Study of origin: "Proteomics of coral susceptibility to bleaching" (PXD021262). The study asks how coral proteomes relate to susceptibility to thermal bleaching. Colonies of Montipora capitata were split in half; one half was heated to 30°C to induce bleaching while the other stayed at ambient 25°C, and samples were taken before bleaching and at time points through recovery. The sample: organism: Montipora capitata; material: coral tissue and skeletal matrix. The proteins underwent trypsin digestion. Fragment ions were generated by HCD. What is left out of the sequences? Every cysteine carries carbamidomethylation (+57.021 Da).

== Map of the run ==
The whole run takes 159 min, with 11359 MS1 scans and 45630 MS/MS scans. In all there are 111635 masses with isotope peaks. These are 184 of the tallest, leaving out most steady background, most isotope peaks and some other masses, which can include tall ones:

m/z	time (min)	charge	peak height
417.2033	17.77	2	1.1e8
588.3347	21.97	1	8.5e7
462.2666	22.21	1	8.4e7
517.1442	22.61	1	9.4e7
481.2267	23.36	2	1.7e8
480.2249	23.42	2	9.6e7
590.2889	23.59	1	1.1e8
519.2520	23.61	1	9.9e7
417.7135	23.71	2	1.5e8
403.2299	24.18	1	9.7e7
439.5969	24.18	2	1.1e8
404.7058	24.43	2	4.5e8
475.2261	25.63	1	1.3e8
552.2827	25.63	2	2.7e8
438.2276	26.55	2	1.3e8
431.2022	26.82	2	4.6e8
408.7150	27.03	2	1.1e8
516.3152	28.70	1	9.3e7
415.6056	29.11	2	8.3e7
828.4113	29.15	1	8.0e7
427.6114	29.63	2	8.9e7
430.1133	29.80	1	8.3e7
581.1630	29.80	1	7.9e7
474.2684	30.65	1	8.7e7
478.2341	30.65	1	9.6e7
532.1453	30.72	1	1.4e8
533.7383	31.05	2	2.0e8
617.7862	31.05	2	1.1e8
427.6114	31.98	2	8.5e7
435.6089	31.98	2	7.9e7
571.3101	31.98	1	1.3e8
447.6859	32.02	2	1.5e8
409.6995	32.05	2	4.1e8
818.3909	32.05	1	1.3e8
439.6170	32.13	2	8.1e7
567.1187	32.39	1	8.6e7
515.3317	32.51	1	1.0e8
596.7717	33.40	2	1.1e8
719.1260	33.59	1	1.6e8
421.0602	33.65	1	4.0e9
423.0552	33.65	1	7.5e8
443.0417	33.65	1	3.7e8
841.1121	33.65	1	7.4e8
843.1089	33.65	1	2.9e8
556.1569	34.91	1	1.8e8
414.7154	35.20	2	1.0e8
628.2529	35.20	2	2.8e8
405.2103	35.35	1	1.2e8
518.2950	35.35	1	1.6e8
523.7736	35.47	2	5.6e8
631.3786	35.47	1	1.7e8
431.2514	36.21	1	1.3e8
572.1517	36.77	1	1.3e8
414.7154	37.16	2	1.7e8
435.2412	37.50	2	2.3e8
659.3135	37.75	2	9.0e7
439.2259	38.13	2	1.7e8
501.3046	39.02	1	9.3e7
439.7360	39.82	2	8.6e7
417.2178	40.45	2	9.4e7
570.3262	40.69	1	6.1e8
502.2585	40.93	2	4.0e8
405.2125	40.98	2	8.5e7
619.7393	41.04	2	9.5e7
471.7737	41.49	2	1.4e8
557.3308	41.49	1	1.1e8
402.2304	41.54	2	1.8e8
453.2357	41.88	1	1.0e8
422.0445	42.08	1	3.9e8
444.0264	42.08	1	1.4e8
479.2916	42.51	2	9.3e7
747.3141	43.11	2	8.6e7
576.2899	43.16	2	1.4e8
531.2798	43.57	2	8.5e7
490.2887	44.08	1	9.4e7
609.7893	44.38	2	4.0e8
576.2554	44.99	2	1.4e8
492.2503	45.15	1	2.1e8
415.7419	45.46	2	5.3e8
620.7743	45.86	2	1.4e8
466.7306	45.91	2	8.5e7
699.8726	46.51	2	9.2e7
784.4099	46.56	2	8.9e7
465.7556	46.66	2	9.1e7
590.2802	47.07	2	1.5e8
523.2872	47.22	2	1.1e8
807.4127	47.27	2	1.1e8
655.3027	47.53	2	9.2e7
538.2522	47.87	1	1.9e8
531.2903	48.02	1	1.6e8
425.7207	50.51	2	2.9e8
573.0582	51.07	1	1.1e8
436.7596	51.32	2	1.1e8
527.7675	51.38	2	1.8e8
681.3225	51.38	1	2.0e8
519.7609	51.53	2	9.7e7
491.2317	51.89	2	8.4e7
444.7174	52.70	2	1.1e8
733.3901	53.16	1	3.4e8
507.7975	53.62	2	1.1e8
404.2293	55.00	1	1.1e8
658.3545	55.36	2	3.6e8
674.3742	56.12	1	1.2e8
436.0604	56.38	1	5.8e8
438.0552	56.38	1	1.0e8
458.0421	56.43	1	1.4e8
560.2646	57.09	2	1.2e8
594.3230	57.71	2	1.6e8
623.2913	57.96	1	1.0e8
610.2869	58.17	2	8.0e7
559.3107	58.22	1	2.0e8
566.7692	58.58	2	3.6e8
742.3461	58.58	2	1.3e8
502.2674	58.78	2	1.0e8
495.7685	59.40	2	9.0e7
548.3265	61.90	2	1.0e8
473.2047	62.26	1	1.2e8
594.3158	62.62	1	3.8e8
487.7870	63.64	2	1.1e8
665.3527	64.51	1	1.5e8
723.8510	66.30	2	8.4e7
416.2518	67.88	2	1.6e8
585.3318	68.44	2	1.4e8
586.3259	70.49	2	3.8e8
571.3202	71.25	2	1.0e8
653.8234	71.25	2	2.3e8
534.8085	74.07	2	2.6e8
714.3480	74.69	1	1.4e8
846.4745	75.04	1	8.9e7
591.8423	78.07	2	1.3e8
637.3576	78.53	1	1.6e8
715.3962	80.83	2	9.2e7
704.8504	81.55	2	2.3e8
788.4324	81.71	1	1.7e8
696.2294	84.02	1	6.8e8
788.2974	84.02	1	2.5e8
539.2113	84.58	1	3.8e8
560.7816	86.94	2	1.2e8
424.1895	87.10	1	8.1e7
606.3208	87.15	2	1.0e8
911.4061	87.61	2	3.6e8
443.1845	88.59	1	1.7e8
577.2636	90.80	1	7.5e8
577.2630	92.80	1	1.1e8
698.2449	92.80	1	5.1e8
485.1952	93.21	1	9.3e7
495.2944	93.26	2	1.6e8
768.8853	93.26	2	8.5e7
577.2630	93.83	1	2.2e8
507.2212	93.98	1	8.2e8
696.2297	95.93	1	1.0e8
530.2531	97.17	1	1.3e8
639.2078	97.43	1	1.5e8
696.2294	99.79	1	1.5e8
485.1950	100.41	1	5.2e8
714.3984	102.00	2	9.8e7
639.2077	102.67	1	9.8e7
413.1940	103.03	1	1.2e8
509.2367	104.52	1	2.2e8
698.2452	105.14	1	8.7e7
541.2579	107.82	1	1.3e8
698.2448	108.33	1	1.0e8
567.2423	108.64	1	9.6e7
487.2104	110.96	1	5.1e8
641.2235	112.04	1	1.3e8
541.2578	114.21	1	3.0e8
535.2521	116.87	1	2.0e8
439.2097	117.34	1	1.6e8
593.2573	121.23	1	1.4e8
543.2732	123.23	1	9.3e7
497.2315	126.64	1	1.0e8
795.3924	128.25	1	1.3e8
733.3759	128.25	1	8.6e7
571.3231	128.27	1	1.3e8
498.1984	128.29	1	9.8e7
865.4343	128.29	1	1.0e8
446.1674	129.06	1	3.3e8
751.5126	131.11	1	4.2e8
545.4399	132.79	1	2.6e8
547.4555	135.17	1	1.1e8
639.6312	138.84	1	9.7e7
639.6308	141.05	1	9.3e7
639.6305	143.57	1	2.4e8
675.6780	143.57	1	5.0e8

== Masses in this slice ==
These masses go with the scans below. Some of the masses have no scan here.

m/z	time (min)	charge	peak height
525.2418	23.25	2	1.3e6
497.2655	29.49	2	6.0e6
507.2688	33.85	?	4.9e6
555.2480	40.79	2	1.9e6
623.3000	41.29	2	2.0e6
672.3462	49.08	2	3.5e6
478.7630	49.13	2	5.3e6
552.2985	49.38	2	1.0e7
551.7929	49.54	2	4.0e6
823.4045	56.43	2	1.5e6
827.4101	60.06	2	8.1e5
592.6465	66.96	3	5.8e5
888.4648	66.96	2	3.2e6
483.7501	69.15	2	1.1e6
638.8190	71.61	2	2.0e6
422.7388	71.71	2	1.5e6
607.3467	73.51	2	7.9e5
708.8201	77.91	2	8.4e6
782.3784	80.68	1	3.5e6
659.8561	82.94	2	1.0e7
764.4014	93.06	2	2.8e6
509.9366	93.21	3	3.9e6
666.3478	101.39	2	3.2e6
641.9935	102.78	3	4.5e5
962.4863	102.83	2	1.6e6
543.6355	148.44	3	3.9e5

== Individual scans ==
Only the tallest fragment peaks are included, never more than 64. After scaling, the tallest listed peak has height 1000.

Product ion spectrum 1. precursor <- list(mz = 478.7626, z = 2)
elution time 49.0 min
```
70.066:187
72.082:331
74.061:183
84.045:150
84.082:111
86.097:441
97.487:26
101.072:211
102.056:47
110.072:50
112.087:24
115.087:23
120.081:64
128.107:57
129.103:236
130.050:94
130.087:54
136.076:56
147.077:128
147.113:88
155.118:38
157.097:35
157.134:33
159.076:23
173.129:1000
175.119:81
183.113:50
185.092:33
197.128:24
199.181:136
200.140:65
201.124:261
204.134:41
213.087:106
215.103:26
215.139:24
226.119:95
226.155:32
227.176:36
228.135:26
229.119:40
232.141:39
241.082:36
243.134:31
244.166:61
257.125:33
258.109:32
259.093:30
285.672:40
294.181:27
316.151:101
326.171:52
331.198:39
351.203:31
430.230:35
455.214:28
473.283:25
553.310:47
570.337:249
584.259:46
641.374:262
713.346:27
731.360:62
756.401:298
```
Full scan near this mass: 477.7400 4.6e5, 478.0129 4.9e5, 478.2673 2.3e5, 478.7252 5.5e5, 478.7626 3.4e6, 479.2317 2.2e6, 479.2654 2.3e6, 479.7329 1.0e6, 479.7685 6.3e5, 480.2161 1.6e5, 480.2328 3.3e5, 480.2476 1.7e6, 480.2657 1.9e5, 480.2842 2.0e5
Peptide call: TVDAPQLGR
Match probability: 0.99
Close rivals: n/a
Peak labels:
immonium P: 70.066
immonium V: 72.082
a(1): 74.061
immonium Q-NH3: 84.045
immonium L/I: 86.097
immonium Q: 101.072
immonium R-NH3: 112.087
a(2): 173.129
y(1): 175.119
b(2)-H2O: 183.113
b(2): 201.124
internal VD: 215.103
internal PQ: 226.119
y(2): 232.141
y(5)^2+: 285.672
b(3): 316.151
y(4): 473.283
y(5)-NH3: 553.310
y(5): 570.337
y(6): 641.374
y(7): 756.401

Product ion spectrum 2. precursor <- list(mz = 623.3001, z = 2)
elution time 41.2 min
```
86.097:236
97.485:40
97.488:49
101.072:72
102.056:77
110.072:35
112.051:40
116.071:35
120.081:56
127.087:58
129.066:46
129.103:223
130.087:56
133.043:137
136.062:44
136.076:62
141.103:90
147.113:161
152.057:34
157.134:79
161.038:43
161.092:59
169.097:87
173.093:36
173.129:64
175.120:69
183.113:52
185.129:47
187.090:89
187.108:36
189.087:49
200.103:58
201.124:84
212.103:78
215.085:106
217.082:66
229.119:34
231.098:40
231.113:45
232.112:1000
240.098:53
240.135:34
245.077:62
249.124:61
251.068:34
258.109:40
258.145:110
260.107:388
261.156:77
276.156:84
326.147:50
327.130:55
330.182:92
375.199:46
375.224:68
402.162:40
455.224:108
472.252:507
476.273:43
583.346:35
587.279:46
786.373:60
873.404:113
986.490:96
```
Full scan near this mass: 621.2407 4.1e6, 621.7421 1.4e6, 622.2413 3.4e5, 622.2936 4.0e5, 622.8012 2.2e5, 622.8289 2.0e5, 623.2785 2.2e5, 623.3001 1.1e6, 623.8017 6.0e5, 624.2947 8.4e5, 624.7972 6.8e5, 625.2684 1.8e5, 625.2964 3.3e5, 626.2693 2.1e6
Peptide call: CVISAQDPNNK
Match probability: 0.99
Close rivals: n/a
Peak labels:
immonium L/I: 86.097
immonium Q: 101.072
y(1)-H2O: 129.103
y(1)-NH3: 130.087
a(1): 133.043
y(1): 147.113
internal IS-CO: 173.129
internal IS-H2O: 183.113
internal AQ: 200.103
internal IS: 201.124
internal PN: 212.103
a(2): 232.112
b(2): 260.107
y(2): 261.156
internal PNN: 326.147
internal DPN: 327.130
y(3): 375.199
internal SAQD: 402.162
y(4)-NH3: 455.224
y(4): 472.252
y(5): 587.279
y(7): 786.373
y(8): 873.404
y(9): 986.490

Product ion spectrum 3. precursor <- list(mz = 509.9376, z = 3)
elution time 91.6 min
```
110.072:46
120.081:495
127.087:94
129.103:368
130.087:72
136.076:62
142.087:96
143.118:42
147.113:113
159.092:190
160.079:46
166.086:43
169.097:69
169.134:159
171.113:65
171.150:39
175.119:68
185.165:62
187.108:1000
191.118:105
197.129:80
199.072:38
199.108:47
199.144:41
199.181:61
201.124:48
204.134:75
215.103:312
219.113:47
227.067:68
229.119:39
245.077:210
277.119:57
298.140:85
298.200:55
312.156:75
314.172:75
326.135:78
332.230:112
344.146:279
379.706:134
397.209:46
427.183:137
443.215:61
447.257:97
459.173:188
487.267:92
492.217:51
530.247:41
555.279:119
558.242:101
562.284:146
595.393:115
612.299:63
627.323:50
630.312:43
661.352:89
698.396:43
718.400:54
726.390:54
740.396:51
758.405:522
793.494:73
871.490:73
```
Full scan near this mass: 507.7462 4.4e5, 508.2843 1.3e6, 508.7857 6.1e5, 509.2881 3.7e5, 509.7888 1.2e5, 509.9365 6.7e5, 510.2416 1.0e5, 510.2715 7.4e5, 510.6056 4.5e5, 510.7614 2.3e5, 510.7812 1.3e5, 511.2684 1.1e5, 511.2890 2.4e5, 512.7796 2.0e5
Peptide call: DVEDVVIPVDDKGK
Match probability: 0.99
Close rivals: n/a
Peak labels:
y(1)-H2O: 129.103
y(1)-NH3: 130.087
y(1): 147.113
internal PV-CO: 169.134
internal VV-CO: 171.150
a(2): 187.108
internal PV: 197.129
internal VV: 199.144
internal VE-CO: 201.124
y(2): 204.134
b(2): 215.103
internal ED-H2O: 227.067
internal VE: 229.119
internal ED: 245.077
internal PVD: 312.156
internal DVV: 314.172
b(3)-H2O: 326.135
y(3): 332.230
b(3): 344.146
y(7)^2+: 379.706
internal PVDD: 427.183
internal VEDV: 443.215
y(4): 447.257
b(4): 459.173
a(5): 530.247
internal PVDDK: 555.279
b(5): 558.242
y(5): 562.284
internal PVDDKG: 612.299
y(6): 661.352
y(7)-H2O: 740.396
y(7): 758.405
y(8): 871.490

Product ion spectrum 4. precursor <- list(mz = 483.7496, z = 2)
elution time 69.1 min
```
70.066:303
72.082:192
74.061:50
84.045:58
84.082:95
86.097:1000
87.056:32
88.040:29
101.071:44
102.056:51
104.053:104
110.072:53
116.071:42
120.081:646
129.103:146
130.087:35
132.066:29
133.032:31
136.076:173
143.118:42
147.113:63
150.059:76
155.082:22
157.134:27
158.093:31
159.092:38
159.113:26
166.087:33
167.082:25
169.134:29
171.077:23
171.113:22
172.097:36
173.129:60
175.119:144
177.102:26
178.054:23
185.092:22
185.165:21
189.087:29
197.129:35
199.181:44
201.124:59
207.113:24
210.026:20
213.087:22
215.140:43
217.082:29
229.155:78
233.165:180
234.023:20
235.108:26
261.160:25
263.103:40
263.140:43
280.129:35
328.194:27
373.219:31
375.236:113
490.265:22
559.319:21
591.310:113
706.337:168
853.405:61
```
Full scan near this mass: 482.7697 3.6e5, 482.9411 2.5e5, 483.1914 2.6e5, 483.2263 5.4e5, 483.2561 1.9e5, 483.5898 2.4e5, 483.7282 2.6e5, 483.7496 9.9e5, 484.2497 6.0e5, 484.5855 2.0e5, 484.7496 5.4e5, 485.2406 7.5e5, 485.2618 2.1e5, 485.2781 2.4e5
Peptide call: LFDTDSLR
Match probability: 0.99
Close rivals: n/a
Peak labels:
immonium T: 74.061
immonium L/I: 86.097
immonium D: 88.040
immonium F: 120.081
y(1)-NH3: 158.093
internal SL-CO: 173.129
y(1): 175.119
internal DT-CO: 189.087
internal SL: 201.124
internal DT: 217.082
a(2): 233.165
internal FD-CO: 235.108
b(2): 261.160
internal FD: 263.103
y(3): 375.236
y(4): 490.265
y(5): 591.310
y(6): 706.337
y(7): 853.405

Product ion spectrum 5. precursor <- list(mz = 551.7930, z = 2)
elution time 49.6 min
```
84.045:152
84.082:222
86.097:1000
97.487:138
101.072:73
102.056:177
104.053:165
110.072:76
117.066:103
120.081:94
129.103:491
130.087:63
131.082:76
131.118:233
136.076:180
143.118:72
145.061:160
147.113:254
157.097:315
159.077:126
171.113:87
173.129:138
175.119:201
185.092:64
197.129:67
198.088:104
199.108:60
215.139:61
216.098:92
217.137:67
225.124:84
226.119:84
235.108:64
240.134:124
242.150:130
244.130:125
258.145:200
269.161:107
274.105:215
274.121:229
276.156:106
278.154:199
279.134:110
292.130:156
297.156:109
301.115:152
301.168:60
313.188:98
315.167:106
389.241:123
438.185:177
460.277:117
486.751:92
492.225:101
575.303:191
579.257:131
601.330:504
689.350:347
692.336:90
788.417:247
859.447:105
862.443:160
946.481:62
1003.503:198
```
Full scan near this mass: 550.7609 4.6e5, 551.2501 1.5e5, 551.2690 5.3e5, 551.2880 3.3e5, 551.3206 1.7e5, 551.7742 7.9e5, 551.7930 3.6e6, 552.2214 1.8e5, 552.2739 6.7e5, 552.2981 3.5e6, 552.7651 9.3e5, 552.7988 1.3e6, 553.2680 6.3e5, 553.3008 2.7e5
Peptide call: VGSAVNDALEK
Match probability: 0.99
Close rivals: n/a
Peak labels:
immonium E-H2O: 84.045
immonium K-NH3: 84.082
immonium L/I: 86.097
immonium E: 102.056
internal GS-CO: 117.066
a(2): 129.103
y(1)-NH3: 130.087
internal SA-CO: 131.082
internal AV-CO: 143.118
internal GS: 145.061
y(1): 147.113
b(2): 157.097
internal SA: 159.077
internal AV: 171.113
internal GSA-H2O: 198.088
internal GSA: 216.098
b(3)-H2O: 226.119
b(3): 244.130
y(2)-H2O: 258.145
y(2): 276.156
b(4)-H2O: 297.156
internal NDA: 301.115
b(4): 315.167
y(3): 389.241
y(4): 460.277
y(5): 575.303
y(6): 689.350
y(7): 788.417
y(8): 859.447
y(9): 946.481
y(10): 1003.503

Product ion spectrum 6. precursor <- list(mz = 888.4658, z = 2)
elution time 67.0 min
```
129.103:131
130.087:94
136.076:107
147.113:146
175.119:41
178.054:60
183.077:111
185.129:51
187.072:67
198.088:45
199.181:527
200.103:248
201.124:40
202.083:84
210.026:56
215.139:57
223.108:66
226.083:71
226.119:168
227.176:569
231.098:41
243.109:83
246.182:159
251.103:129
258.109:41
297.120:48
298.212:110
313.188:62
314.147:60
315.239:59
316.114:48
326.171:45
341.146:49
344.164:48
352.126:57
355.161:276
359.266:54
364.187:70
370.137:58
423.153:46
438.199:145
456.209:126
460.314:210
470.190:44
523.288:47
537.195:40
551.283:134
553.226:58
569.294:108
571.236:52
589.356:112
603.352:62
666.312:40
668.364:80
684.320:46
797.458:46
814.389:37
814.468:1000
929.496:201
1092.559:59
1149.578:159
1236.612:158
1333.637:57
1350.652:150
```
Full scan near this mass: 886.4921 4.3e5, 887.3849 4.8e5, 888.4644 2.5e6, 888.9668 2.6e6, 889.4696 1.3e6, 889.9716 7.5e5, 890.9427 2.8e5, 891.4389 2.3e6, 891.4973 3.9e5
Peptide call: ILAQNSGYDPQETIVK
Match probability: 0.99
Close rivals: n/a
Peak labels:
y(1)-H2O: 129.103
y(1)-NH3: 130.087
immonium Y: 136.076
y(1): 147.113
internal LA: 185.129
a(2): 199.181
internal AQ: 200.103
internal NS: 202.083
internal TI: 215.139
internal PQ: 226.119
b(2): 227.176
internal ET: 231.098
internal QN: 243.109
y(2): 246.182
internal QE: 258.109
b(3): 298.212
internal LAQ: 313.188
internal AQN: 314.147
internal DPQ: 341.146
internal PQE: 355.161
y(3): 359.266
internal SGYD: 423.153
internal PQET: 456.209
y(4): 460.314
internal DPQE: 470.190
b(5)-NH3: 523.288
internal PQETI: 569.294
y(5): 589.356
internal PQETIV: 668.364
y(7): 814.468
y(8): 929.496
y(9): 1092.559
y(10): 1149.578
y(11): 1236.612
y(12)-NH3: 1333.637
y(12): 1350.652

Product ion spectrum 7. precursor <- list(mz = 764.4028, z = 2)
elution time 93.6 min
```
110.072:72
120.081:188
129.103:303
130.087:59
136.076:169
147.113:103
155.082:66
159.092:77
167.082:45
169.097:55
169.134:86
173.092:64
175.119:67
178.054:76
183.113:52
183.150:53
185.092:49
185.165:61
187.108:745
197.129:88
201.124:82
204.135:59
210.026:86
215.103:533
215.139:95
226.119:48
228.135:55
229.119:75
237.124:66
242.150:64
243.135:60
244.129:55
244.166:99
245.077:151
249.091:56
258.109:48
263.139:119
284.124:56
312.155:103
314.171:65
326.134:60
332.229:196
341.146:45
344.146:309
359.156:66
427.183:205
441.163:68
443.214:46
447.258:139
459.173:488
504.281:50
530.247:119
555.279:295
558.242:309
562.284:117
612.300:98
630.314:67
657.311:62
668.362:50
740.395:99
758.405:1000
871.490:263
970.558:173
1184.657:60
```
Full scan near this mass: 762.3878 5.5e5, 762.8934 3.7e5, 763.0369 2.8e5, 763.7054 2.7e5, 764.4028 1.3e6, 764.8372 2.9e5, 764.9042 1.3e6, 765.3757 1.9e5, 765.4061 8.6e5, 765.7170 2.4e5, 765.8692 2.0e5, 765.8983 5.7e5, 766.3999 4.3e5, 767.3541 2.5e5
Same neutral mass as scan 3, in a different charge state, but 2 min later. Shared peaks include that scan's b(5), y(1), y(2), y(3), y(4), y(5), y(7) and y(8).
Peptide call: DVEDVVIPVDDKGK
Match probability: 0.99
Close rivals: n/a
Peak labels:
y(1)-H2O: 129.103
y(1)-NH3: 130.087
y(1): 147.113
internal PV-CO: 169.134
a(2): 187.108
internal PV: 197.129
internal VE-CO: 201.124
y(2): 204.135
b(2): 215.103
internal VE: 229.119
internal DK: 244.129
internal ED: 245.077
internal PVD: 312.155
internal DVV: 314.171
b(3)-H2O: 326.134
y(3): 332.229
b(3): 344.146
internal DDK: 359.156
internal PVDD: 427.183
b(4)-H2O: 441.163
internal VEDV: 443.214
y(4): 447.258
b(4): 459.173
a(5): 530.247
internal PVDDK: 555.279
b(5): 558.242
y(5): 562.284
internal PVDDKG: 612.300
b(6): 657.311
y(7)-H2O: 740.395
y(7): 758.405
y(8): 871.490
y(9): 970.558
y(11): 1184.657

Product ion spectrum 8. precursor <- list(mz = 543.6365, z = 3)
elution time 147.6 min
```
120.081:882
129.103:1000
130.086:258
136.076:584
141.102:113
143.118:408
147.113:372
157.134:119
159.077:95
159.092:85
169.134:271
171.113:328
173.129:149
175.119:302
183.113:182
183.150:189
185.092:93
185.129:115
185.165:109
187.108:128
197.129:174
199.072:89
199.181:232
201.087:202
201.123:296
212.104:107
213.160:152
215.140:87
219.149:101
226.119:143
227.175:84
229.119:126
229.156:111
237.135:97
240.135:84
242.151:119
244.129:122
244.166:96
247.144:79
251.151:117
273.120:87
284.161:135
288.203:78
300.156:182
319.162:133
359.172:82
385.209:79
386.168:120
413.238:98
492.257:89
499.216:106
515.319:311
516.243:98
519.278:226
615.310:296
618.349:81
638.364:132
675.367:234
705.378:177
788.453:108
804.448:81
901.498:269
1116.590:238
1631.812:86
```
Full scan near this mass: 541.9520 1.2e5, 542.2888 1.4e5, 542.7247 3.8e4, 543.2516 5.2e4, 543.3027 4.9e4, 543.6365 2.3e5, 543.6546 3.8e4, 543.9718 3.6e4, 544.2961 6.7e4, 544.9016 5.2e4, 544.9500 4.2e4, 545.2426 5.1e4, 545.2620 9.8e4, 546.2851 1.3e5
Peptide call: VAEVIAEQLGVDKEK via the M+1 peak
Match probability: 0.99
Close rivals: n/a
Peak labels:
y(1)-H2O: 129.103
y(1)-NH3: 130.086
a(2): 143.118
y(1): 147.113
b(2): 171.113
b(3): 300.156
internal LGVD: 385.209
internal AEVI: 413.238
y(4): 519.278
y(5): 618.349
y(6): 675.367
y(7): 788.453
y(10): 1116.590

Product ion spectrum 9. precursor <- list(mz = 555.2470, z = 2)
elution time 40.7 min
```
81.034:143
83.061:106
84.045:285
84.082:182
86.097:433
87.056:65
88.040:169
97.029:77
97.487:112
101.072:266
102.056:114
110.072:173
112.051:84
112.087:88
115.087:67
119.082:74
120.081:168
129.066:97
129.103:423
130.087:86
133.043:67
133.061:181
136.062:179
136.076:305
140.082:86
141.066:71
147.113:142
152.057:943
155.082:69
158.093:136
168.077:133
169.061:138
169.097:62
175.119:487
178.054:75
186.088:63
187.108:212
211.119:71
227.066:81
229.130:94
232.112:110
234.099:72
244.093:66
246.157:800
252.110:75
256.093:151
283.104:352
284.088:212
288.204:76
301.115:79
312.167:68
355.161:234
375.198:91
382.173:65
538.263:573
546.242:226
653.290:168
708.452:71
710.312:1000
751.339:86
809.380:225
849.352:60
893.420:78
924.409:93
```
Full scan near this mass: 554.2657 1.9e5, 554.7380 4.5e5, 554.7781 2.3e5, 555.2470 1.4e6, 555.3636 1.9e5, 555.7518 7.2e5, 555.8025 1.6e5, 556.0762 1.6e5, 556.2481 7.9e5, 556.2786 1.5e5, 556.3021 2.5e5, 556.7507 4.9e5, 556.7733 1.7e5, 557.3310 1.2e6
Peptide call: QGDVGDYEAR
Match probability: 0.99
Close rivals: n/a
Peak labels:
immonium E-H2O: 84.045
immonium D: 88.040
a(1): 101.072
immonium E: 102.056
immonium R-NH3: 112.087
immonium Y: 136.076
a(2): 158.093
b(2)-H2O: 168.077
b(2)-NH3: 169.061
y(1): 175.119
b(2): 186.088
y(2)-NH3: 229.130
y(2): 246.157
b(3)-H2O: 283.104
b(3)-NH3: 284.088
b(3): 301.115
y(3): 375.198
b(4)-H2O: 382.173
y(4): 538.263
p-H2O^2+: 546.242
y(5): 653.290
y(6): 710.312
y(7): 809.380
y(8): 924.409

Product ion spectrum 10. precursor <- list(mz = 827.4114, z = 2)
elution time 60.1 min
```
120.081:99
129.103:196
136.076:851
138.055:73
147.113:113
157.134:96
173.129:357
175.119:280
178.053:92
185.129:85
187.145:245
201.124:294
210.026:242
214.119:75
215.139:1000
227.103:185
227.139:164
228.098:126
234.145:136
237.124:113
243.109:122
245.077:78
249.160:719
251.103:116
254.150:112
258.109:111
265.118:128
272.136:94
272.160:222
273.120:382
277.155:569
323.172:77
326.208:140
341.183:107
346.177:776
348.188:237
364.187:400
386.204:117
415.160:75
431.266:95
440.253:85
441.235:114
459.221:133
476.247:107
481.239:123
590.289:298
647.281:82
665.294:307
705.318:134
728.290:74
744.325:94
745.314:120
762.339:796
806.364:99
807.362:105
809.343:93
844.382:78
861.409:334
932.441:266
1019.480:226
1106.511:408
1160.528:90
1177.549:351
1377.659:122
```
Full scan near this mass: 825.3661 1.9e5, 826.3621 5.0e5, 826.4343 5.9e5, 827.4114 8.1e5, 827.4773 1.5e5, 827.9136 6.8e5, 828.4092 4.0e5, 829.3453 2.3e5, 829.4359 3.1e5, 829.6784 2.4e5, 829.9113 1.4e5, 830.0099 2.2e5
Peptide call: LYSIASSAVGDNQNSK
Match probability: 0.99
Close rivals: n/a
Peak labels:
y(1)-H2O: 129.103
immonium Y: 136.076
y(1): 147.113
internal IA-CO: 157.134
internal SI-CO: 173.129
internal IA: 185.129
internal SI: 201.124
y(2): 234.145
internal NQ: 243.109
a(2): 249.160
internal YS: 251.103
internal SIA-H2O: 254.150
internal SIA: 272.160
b(2): 277.155
b(3)-H2O: 346.177
y(3): 348.188
b(3): 364.187
internal GDNQ: 415.160
y(4)-NH3: 459.221
y(4): 476.247
y(5): 590.289
y(6): 705.318
y(7)-H2O: 744.325
y(7)-NH3: 745.314
y(7): 762.339
y(8)-NH3: 844.382
y(8): 861.409
y(9): 932.441
y(10): 1019.480
y(11): 1106.511
y(12)-NH3: 1160.528
y(12): 1177.549
y(14): 1377.659

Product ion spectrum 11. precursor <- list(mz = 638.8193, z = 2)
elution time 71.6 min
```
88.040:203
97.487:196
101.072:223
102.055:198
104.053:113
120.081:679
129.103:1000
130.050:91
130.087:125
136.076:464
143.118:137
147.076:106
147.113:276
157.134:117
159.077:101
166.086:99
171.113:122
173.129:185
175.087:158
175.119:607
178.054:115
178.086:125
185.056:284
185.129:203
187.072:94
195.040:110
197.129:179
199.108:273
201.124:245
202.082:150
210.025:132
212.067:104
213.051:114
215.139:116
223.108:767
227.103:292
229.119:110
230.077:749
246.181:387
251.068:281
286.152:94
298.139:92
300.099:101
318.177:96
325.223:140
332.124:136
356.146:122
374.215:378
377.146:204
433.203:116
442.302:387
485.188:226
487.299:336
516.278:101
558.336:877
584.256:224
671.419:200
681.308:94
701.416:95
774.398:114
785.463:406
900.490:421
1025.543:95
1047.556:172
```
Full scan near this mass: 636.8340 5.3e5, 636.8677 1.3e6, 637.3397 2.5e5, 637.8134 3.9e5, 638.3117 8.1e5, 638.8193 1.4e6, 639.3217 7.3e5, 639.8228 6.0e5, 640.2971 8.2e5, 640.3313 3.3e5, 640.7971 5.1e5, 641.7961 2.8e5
Peptide call: DNFDNIALAQR
Match probability: 0.99
Close rivals: n/a
Peak labels:
a(1): 88.040
immonium Q: 101.072
immonium F: 120.081
y(1): 175.119
a(2): 202.082
b(2)-H2O: 212.067
b(2)-NH3: 213.051
b(2): 230.077
y(2)-NH3: 286.152
y(3): 374.215
b(3): 377.146
y(4): 487.299
y(5): 558.336
y(6): 671.419
y(7): 785.463
y(8): 900.490
y(9): 1047.556

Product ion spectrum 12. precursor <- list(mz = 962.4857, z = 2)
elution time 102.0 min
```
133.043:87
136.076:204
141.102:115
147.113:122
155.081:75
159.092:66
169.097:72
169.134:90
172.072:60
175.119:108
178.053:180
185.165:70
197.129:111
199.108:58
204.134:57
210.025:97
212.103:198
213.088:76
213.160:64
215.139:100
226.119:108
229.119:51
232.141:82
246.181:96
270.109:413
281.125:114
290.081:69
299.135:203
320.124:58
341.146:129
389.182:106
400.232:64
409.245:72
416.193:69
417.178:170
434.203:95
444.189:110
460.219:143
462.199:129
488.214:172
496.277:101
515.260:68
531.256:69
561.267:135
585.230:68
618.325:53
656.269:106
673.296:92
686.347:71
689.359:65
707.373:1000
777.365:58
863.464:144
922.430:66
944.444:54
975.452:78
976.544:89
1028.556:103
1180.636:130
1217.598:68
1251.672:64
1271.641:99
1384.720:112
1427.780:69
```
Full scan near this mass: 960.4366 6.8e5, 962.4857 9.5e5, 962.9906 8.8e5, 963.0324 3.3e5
Peptide call: APGDFANAGFLGVPNSYVK
Match probability: 0.99
Close rivals: n/a
Peak labels:
immonium Y: 136.076
a(2): 141.102
y(1): 147.113
b(2): 169.097
b(3): 226.119
y(2): 246.181
internal PGD: 270.109
internal PNS-H2O: 281.125
internal PNS: 299.135
internal GDF: 320.124
b(4): 341.146
y(3): 409.245
internal PGDF: 417.178
a(5): 460.219
internal PNSY: 462.199
b(5): 488.214
y(4): 496.277
internal PNSYV: 561.267
b(7)-NH3: 656.269
b(7): 673.296
y(6)-H2O: 689.359
y(6): 707.373
y(8): 863.464
y(9): 976.544
y(11): 1180.636
b(13): 1217.598
y(12): 1251.672

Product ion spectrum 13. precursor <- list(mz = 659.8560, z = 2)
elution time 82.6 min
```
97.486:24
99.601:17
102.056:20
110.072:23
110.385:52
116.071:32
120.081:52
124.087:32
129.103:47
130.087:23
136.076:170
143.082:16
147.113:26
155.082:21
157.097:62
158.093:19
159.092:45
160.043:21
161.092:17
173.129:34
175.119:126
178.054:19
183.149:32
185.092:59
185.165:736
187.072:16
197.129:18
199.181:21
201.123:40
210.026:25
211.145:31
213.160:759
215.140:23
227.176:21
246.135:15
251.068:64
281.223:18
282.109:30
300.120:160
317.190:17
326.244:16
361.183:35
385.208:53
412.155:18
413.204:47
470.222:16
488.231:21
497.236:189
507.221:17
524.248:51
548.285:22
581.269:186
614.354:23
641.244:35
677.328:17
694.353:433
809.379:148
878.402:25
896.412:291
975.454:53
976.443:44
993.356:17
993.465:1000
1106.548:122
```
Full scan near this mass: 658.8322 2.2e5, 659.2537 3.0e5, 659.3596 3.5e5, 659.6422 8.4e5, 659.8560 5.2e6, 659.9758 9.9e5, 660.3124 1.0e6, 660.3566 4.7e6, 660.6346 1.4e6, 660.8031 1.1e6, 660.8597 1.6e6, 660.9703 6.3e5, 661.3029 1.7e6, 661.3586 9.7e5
Peptide call: none found

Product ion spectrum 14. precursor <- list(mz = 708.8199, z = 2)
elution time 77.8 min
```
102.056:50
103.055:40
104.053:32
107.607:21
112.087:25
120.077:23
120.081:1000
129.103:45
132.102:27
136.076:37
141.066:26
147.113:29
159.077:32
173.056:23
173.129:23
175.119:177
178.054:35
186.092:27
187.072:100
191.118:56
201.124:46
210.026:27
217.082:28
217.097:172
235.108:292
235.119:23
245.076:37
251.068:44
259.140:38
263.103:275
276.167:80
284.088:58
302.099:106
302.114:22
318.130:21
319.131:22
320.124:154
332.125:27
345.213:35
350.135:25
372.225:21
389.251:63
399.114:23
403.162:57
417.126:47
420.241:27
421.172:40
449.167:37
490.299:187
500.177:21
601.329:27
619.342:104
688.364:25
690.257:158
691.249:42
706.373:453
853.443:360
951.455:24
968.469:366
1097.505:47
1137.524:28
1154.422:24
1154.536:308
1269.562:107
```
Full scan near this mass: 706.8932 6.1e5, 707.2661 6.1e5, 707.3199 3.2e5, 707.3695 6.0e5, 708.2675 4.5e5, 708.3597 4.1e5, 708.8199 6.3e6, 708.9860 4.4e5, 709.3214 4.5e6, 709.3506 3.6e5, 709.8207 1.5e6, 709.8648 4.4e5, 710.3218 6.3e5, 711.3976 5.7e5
Peptide call: FDGEDFSETLTR
Match probability: 0.99
Close rivals: n/a
Peak labels:
immonium E: 102.056
immonium R-NH3: 112.087
immonium F: 120.081
internal GE-CO: 159.077
internal DG: 173.056
y(1): 175.119
internal GE: 187.072
internal SE: 217.082
a(2): 235.108
internal ED: 245.076
y(2)-NH3: 259.140
b(2): 263.103
y(2): 276.167
internal DGE-H2O: 284.088
internal DGE: 302.099
b(3)-H2O: 302.114
internal SET: 318.130
b(3): 320.124
internal DFS-H2O: 332.125
internal DFS: 350.135
y(3)-NH3: 372.225
y(3): 389.251
internal DGED: 417.126
a(4): 421.172
b(4): 449.167
y(4): 490.299
y(5)-H2O: 601.329
y(5): 619.342
y(6)-H2O: 688.364
y(6): 706.373
y(7): 853.443
y(8): 968.469
y(9): 1097.505
y(10): 1154.536
y(11): 1269.562

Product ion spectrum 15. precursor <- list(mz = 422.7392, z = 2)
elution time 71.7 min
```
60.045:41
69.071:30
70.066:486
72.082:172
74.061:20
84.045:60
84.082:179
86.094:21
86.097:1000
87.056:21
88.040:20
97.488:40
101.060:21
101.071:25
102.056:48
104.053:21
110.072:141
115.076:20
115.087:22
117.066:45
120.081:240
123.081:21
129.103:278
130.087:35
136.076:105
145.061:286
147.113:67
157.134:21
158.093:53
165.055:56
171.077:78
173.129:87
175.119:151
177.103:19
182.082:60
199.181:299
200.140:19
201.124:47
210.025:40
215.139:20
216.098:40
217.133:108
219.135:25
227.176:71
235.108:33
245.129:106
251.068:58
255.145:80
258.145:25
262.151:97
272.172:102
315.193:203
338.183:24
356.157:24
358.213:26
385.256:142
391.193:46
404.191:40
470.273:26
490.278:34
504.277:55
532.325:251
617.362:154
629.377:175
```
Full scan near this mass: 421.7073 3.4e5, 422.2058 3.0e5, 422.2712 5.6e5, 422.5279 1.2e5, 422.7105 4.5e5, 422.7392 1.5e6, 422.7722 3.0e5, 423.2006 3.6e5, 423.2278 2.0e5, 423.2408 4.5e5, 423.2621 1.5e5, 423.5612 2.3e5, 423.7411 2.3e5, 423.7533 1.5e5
Peptide call: SGAPFLPR
Match probability: 0.99
Close rivals: n/a
Peak labels:
a(1): 60.045
immonium P: 70.066
immonium L/I: 86.097
a(2): 117.066
immonium F: 120.081
b(2): 145.061
y(1)-NH3: 158.093
y(1): 175.119
b(3): 216.098
internal PF-CO: 217.133
internal PF: 245.129
y(2)-NH3: 255.145
y(2): 272.172
y(5)^2+: 315.193
internal PFL: 358.213
y(3): 385.256
y(4): 532.325
y(5): 629.377

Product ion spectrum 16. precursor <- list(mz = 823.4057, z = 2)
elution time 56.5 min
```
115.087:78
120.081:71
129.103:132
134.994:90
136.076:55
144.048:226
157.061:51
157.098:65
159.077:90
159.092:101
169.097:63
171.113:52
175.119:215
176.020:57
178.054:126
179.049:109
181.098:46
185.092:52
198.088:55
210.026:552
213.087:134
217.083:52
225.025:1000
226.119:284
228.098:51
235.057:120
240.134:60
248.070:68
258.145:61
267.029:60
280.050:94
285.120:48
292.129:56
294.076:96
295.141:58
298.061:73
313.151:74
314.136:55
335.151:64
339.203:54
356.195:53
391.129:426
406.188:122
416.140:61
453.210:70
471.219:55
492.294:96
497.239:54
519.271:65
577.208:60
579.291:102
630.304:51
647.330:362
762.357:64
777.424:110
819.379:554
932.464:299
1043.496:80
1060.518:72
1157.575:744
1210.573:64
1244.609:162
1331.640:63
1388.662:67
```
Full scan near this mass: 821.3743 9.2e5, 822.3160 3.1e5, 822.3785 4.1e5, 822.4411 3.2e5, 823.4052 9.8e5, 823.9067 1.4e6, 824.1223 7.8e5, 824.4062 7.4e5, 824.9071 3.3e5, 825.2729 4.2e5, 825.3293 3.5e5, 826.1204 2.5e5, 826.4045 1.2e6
Peptide call: VGTGSSPQIGDQIACR
Match probability: 0.99
Close rivals: n/a
Peak labels:
a(2): 129.103
b(2): 157.098
y(1): 175.119
b(3)-H2O: 240.134
b(3): 258.145
internal SPQ-H2O: 295.141
internal SPQ: 313.151
y(2): 335.151
internal PQI: 339.203
y(3): 406.188
b(6)-H2O: 471.219
y(4): 519.271
y(10)^2+: 579.291
y(5)-NH3: 630.304
y(5): 647.330
y(6): 762.357
y(7): 819.379
y(8): 932.464
y(9)-NH3: 1043.496
y(9): 1060.518
y(10): 1157.575
y(11): 1244.609
y(12): 1331.640
y(13): 1388.662

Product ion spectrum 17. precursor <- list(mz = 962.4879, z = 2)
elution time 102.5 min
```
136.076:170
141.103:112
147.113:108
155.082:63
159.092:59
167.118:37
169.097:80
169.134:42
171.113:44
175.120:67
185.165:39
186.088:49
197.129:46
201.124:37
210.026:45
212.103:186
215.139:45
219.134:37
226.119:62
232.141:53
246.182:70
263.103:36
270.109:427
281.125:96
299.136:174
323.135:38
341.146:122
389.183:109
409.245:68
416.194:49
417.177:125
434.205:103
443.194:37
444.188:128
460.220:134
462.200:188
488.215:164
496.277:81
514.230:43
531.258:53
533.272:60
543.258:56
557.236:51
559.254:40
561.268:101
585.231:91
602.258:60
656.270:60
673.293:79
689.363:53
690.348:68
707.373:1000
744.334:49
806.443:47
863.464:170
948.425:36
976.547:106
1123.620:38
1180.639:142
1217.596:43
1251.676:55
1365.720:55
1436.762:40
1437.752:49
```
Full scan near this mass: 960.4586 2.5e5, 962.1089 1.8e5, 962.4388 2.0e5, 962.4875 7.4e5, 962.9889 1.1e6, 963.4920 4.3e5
Same precursor as scan 12 and at about the same time. Shared peaks include scan 12's y(2), y(3), y(4), y(6), y(8), y(9), y(11) and y(12).
Peptide call: APGDFANAGFLGVPNSYVK
Match probability: 0.99
Close rivals: n/a
Peak labels:
immonium Y: 136.076
a(2): 141.103
y(1): 147.113
internal PG: 155.082
b(2): 169.097
internal VP-CO: 169.134
internal LG: 171.113
internal AN: 186.088
internal VP: 197.129
internal PN: 212.103
b(3): 226.119
y(2): 246.182
internal DF: 263.103
internal PGD: 270.109
internal PNS-H2O: 281.125
internal PNS: 299.136
b(4)-H2O: 323.135
b(4): 341.146
y(3): 409.245
internal PGDF: 417.177
a(5): 460.220
internal PNSY: 462.200
b(5): 488.215
y(4): 496.277
a(6): 531.258
b(6): 559.254
internal PNSYV: 561.268
internal PGDFAN: 602.258
b(7)-NH3: 656.270
b(7): 673.293
y(6)-H2O: 689.363
y(6)-NH3: 690.348
y(6): 707.373
b(8): 744.334
y(7): 806.443
y(8): 863.464
b(10): 948.425
y(9): 976.547
y(10): 1123.620
y(11): 1180.639
b(13): 1217.596
y(12): 1251.676
y(13): 1365.720
y(14): 1436.762

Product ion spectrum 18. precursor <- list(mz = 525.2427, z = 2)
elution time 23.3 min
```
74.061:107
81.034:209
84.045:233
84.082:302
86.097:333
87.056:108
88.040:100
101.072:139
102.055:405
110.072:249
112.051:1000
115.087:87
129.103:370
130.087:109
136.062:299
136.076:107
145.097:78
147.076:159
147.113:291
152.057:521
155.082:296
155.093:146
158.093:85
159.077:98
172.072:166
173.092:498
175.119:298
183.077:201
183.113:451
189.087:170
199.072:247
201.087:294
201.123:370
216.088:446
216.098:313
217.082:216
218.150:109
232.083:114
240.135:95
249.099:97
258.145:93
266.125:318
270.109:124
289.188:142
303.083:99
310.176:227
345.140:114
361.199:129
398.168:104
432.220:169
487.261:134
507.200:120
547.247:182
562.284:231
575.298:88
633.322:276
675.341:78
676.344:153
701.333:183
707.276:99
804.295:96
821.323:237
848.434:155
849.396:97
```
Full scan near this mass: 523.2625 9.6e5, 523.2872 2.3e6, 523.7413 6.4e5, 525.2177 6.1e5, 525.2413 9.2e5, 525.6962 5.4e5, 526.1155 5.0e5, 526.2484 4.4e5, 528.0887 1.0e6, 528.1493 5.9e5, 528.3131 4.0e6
Peptide call: EASEASADAAK
Match probability: 0.99
Close rivals: n/a
Peak labels:
immonium E-H2O: 84.045
immonium K-NH3: 84.082
immonium D: 88.040
a(1): 102.055
y(1)-H2O: 129.103
y(1)-NH3: 130.087
y(1): 147.113
a(2): 173.092
b(2)-H2O: 183.077
b(2): 201.087
y(2)-NH3: 201.123
y(2): 218.150
b(3)-H2O: 270.109
y(3): 289.188
internal ASAD: 345.140
y(6): 562.284
y(7): 633.322
y(9): 849.396

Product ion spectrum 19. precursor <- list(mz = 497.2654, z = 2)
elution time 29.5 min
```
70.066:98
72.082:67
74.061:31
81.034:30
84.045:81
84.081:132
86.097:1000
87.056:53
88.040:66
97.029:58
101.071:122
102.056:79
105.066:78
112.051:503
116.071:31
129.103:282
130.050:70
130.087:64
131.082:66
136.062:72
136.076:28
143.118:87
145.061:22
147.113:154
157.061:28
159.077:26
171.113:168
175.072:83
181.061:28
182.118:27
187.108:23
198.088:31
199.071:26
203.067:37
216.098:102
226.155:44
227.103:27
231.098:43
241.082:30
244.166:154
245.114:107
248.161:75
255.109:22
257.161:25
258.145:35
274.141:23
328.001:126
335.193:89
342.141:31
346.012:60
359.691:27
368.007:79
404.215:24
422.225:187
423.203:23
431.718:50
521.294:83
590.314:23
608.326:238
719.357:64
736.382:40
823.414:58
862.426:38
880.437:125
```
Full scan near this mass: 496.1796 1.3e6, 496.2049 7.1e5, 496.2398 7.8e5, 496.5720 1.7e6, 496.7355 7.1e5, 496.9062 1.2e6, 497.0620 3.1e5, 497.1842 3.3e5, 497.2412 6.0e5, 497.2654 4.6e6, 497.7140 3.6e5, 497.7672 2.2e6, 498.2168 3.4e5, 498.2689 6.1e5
Peptide call: LGSQSVSSTK
Match probability: 0.99
Close rivals: n/a
Peak labels:
immonium V: 72.082
immonium T: 74.061
immonium Q-NH3: 84.045
immonium K-NH3: 84.081
immonium L/I: 86.097
immonium Q: 101.071
y(1)-H2O: 129.103
y(1)-NH3: 130.087
a(2): 143.118
internal GS: 145.061
y(1): 147.113
internal SS-H2O: 157.061
b(2): 171.113
internal SS: 175.072
internal SV: 187.108
internal SQ-H2O: 198.088
internal SQ: 216.098
y(2): 248.161
b(3): 258.145
internal SVS: 274.141
y(3): 335.193
y(7)-H2O^2+: 359.691
y(4)-H2O: 404.215
y(4): 422.225
y(9)-H2O^2+: 431.718
y(5): 521.294
y(6)-H2O: 590.314
y(6): 608.326
y(7)-NH3: 719.357
y(7): 736.382
y(8): 823.414
y(9)-H2O: 862.426
y(9): 880.437

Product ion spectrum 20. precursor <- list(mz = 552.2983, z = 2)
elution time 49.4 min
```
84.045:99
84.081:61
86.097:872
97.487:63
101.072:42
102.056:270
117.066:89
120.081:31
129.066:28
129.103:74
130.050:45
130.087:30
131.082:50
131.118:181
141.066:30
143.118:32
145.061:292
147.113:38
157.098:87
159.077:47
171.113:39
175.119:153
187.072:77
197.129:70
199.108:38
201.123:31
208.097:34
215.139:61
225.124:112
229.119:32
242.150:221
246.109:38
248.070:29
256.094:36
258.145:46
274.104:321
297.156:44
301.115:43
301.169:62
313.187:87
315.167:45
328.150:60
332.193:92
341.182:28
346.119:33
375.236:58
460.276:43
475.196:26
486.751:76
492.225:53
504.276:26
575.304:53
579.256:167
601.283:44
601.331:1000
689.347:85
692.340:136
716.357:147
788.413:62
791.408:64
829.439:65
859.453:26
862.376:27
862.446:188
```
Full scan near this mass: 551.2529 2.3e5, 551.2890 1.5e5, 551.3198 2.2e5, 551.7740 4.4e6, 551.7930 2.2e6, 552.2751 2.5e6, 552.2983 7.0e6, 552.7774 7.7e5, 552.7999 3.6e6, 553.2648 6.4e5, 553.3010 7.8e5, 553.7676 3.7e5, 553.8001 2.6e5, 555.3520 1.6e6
Peptide call: VGSAVNDALEK via the M+1 peak
Match probability: 0.90
Close rivals: n/a
Peak labels:
immonium E-H2O: 84.045
immonium K-NH3: 84.081
immonium L/I: 86.097
immonium E: 102.056
a(2): 129.103
y(1)-NH3: 130.087
y(1): 147.113
b(2): 157.098
y(2)-H2O: 258.145
b(4)-H2O: 297.156
internal NDA: 301.115
b(4): 315.167
y(4): 460.276
y(5): 575.304
y(6): 689.347
y(7): 788.413
y(8): 859.453

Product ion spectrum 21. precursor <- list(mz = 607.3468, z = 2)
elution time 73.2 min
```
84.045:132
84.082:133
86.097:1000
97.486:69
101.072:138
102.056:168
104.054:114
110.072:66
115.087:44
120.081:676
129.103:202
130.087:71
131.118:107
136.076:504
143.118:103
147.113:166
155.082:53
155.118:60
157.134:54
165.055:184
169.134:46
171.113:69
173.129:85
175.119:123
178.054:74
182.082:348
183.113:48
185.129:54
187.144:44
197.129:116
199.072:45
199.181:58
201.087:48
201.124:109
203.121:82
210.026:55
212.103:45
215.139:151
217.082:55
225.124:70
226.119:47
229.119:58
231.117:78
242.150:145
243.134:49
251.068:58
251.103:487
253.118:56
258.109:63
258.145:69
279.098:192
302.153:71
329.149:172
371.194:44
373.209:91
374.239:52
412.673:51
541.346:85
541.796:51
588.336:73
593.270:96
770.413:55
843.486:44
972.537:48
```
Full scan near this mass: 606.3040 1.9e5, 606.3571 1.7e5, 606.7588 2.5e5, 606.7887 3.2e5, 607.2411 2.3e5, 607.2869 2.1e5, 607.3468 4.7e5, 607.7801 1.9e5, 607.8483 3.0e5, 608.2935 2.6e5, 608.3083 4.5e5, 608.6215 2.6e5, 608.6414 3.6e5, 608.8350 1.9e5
Peptide call: IQEAAIVDNLK
Match probability: 0.99
Close rivals: n/a
Peak labels:
immonium E-H2O: 84.045
immonium K-NH3: 84.082
immonium L/I: 86.097
immonium Q: 101.072
immonium E: 102.056
y(1)-H2O: 129.103
y(1)-NH3: 130.087
y(1): 147.113
b(2)-NH3: 225.124
b(2): 242.150
b(3): 371.194
y(3): 374.239
y(10)-H2O^2+: 541.796
y(5): 588.336
y(8): 843.486
y(9): 972.537

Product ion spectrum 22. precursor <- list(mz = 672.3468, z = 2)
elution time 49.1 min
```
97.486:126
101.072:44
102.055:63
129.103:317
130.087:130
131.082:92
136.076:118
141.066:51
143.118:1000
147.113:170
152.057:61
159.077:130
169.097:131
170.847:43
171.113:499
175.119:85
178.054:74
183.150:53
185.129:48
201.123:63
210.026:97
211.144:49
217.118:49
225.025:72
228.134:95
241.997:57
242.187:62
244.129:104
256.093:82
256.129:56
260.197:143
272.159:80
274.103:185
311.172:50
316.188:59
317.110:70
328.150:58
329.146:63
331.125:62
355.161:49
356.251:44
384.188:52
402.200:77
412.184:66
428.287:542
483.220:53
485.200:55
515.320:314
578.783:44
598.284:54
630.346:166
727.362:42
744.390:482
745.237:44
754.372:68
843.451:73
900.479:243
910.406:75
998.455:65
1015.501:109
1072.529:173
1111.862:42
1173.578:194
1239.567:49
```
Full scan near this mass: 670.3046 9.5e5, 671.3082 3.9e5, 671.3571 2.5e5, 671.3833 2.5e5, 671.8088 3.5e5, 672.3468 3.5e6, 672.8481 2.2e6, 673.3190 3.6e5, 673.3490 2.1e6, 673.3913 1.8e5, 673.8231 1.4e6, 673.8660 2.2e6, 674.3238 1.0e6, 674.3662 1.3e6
Peptide call: AVTGDGVNDSPALK
Match probability: 0.99
Close rivals: n/a
Peak labels:
y(1)-H2O: 129.103
y(1)-NH3: 130.087
internal TG-CO: 131.082
internal TG-H2O: 141.066
a(2): 143.118
y(1): 147.113
internal TG: 159.077
internal PA: 169.097
b(2): 171.113
internal AL: 185.129
internal VT: 201.123
y(2)-H2O: 242.187
internal TGD-H2O: 256.093
internal SPA: 256.129
y(2): 260.197
b(3): 272.159
internal TGD: 274.103
b(4)-H2O: 311.172
internal NDS: 317.110
internal VND: 329.146
internal TGDG: 331.125
y(4): 428.287
b(6)-H2O: 483.220
y(5): 515.320
y(12)-NH3^2+: 578.783
y(6): 630.346
y(7)-NH3: 727.362
y(7): 744.390
y(8): 843.451
y(9): 900.479
y(10): 1015.501
y(11): 1072.529
y(12): 1173.578

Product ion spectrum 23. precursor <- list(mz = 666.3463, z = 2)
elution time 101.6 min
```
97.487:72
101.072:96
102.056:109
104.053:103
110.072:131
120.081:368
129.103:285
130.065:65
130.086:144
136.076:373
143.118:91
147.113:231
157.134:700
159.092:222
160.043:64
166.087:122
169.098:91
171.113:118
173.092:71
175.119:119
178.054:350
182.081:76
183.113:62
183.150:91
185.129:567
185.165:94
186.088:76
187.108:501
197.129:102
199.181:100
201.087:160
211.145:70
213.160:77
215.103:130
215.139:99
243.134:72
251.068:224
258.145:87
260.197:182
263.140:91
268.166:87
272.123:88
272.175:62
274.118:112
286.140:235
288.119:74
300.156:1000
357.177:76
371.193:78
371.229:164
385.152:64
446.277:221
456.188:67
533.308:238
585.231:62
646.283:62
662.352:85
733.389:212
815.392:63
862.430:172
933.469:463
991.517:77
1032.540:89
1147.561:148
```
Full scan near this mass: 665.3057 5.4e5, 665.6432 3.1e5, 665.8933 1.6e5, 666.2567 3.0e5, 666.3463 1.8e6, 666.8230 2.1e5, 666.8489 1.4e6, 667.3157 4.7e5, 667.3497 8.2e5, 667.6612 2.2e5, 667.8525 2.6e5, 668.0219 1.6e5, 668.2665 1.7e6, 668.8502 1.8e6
Peptide call: LADVAEAESWLK
Match probability: 0.99
Close rivals: n/a
Peak labels:
immonium E: 102.056
y(1)-H2O: 129.103
y(1)-NH3: 130.086
internal VA-CO: 143.118
y(1): 147.113
a(2): 157.134
immonium W: 159.092
internal VA: 171.113
internal AE-CO: 173.092
b(2): 185.129
internal DV-CO: 187.108
internal AE: 201.087
internal DV: 215.103
y(2): 260.197
internal AEA: 272.123
internal SW: 274.118
internal ADV: 286.140
internal AES: 288.119
b(3): 300.156
internal ADVA: 357.177
internal VAEA: 371.193
y(3): 446.277
y(4): 533.308
y(5): 662.352
y(6): 733.389
y(7): 862.430
y(8): 933.469
y(9): 1032.540
y(10): 1147.561

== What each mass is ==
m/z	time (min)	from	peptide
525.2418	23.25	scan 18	EASEASADAAK
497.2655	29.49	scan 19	LGSQSVSSTK
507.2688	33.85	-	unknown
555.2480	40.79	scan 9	QGDVGDYEAR
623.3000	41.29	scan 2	CVISAQDPNNK
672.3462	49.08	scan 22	AVTGDGVNDSPALK
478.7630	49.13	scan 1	TVDAPQLGR
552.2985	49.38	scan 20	VGSAVNDALEK via the M+1 peak
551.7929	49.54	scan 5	VGSAVNDALEK
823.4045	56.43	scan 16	VGTGSSPQIGDQIACR
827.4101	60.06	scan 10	LYSIASSAVGDNQNSK
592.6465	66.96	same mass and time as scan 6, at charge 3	ILAQNSGYDPQETIVK
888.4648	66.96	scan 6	ILAQNSGYDPQETIVK
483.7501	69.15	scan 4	LFDTDSLR
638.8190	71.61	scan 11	DNFDNIALAQR
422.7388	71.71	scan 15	SGAPFLPR
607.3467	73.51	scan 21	IQEAAIVDNLK
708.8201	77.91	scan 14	FDGEDFSETLTR
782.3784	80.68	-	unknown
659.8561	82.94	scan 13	unknown
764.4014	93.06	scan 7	DVEDVVIPVDDKGK
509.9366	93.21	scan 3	DVEDVVIPVDDKGK
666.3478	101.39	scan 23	LADVAEAESWLK
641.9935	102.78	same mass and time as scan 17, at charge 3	APGDFANAGFLGVPNSYVK
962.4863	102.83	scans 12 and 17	APGDFANAGFLGVPNSYVK
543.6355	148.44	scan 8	VAEVIAEQLGVDKEK via the M+1 peak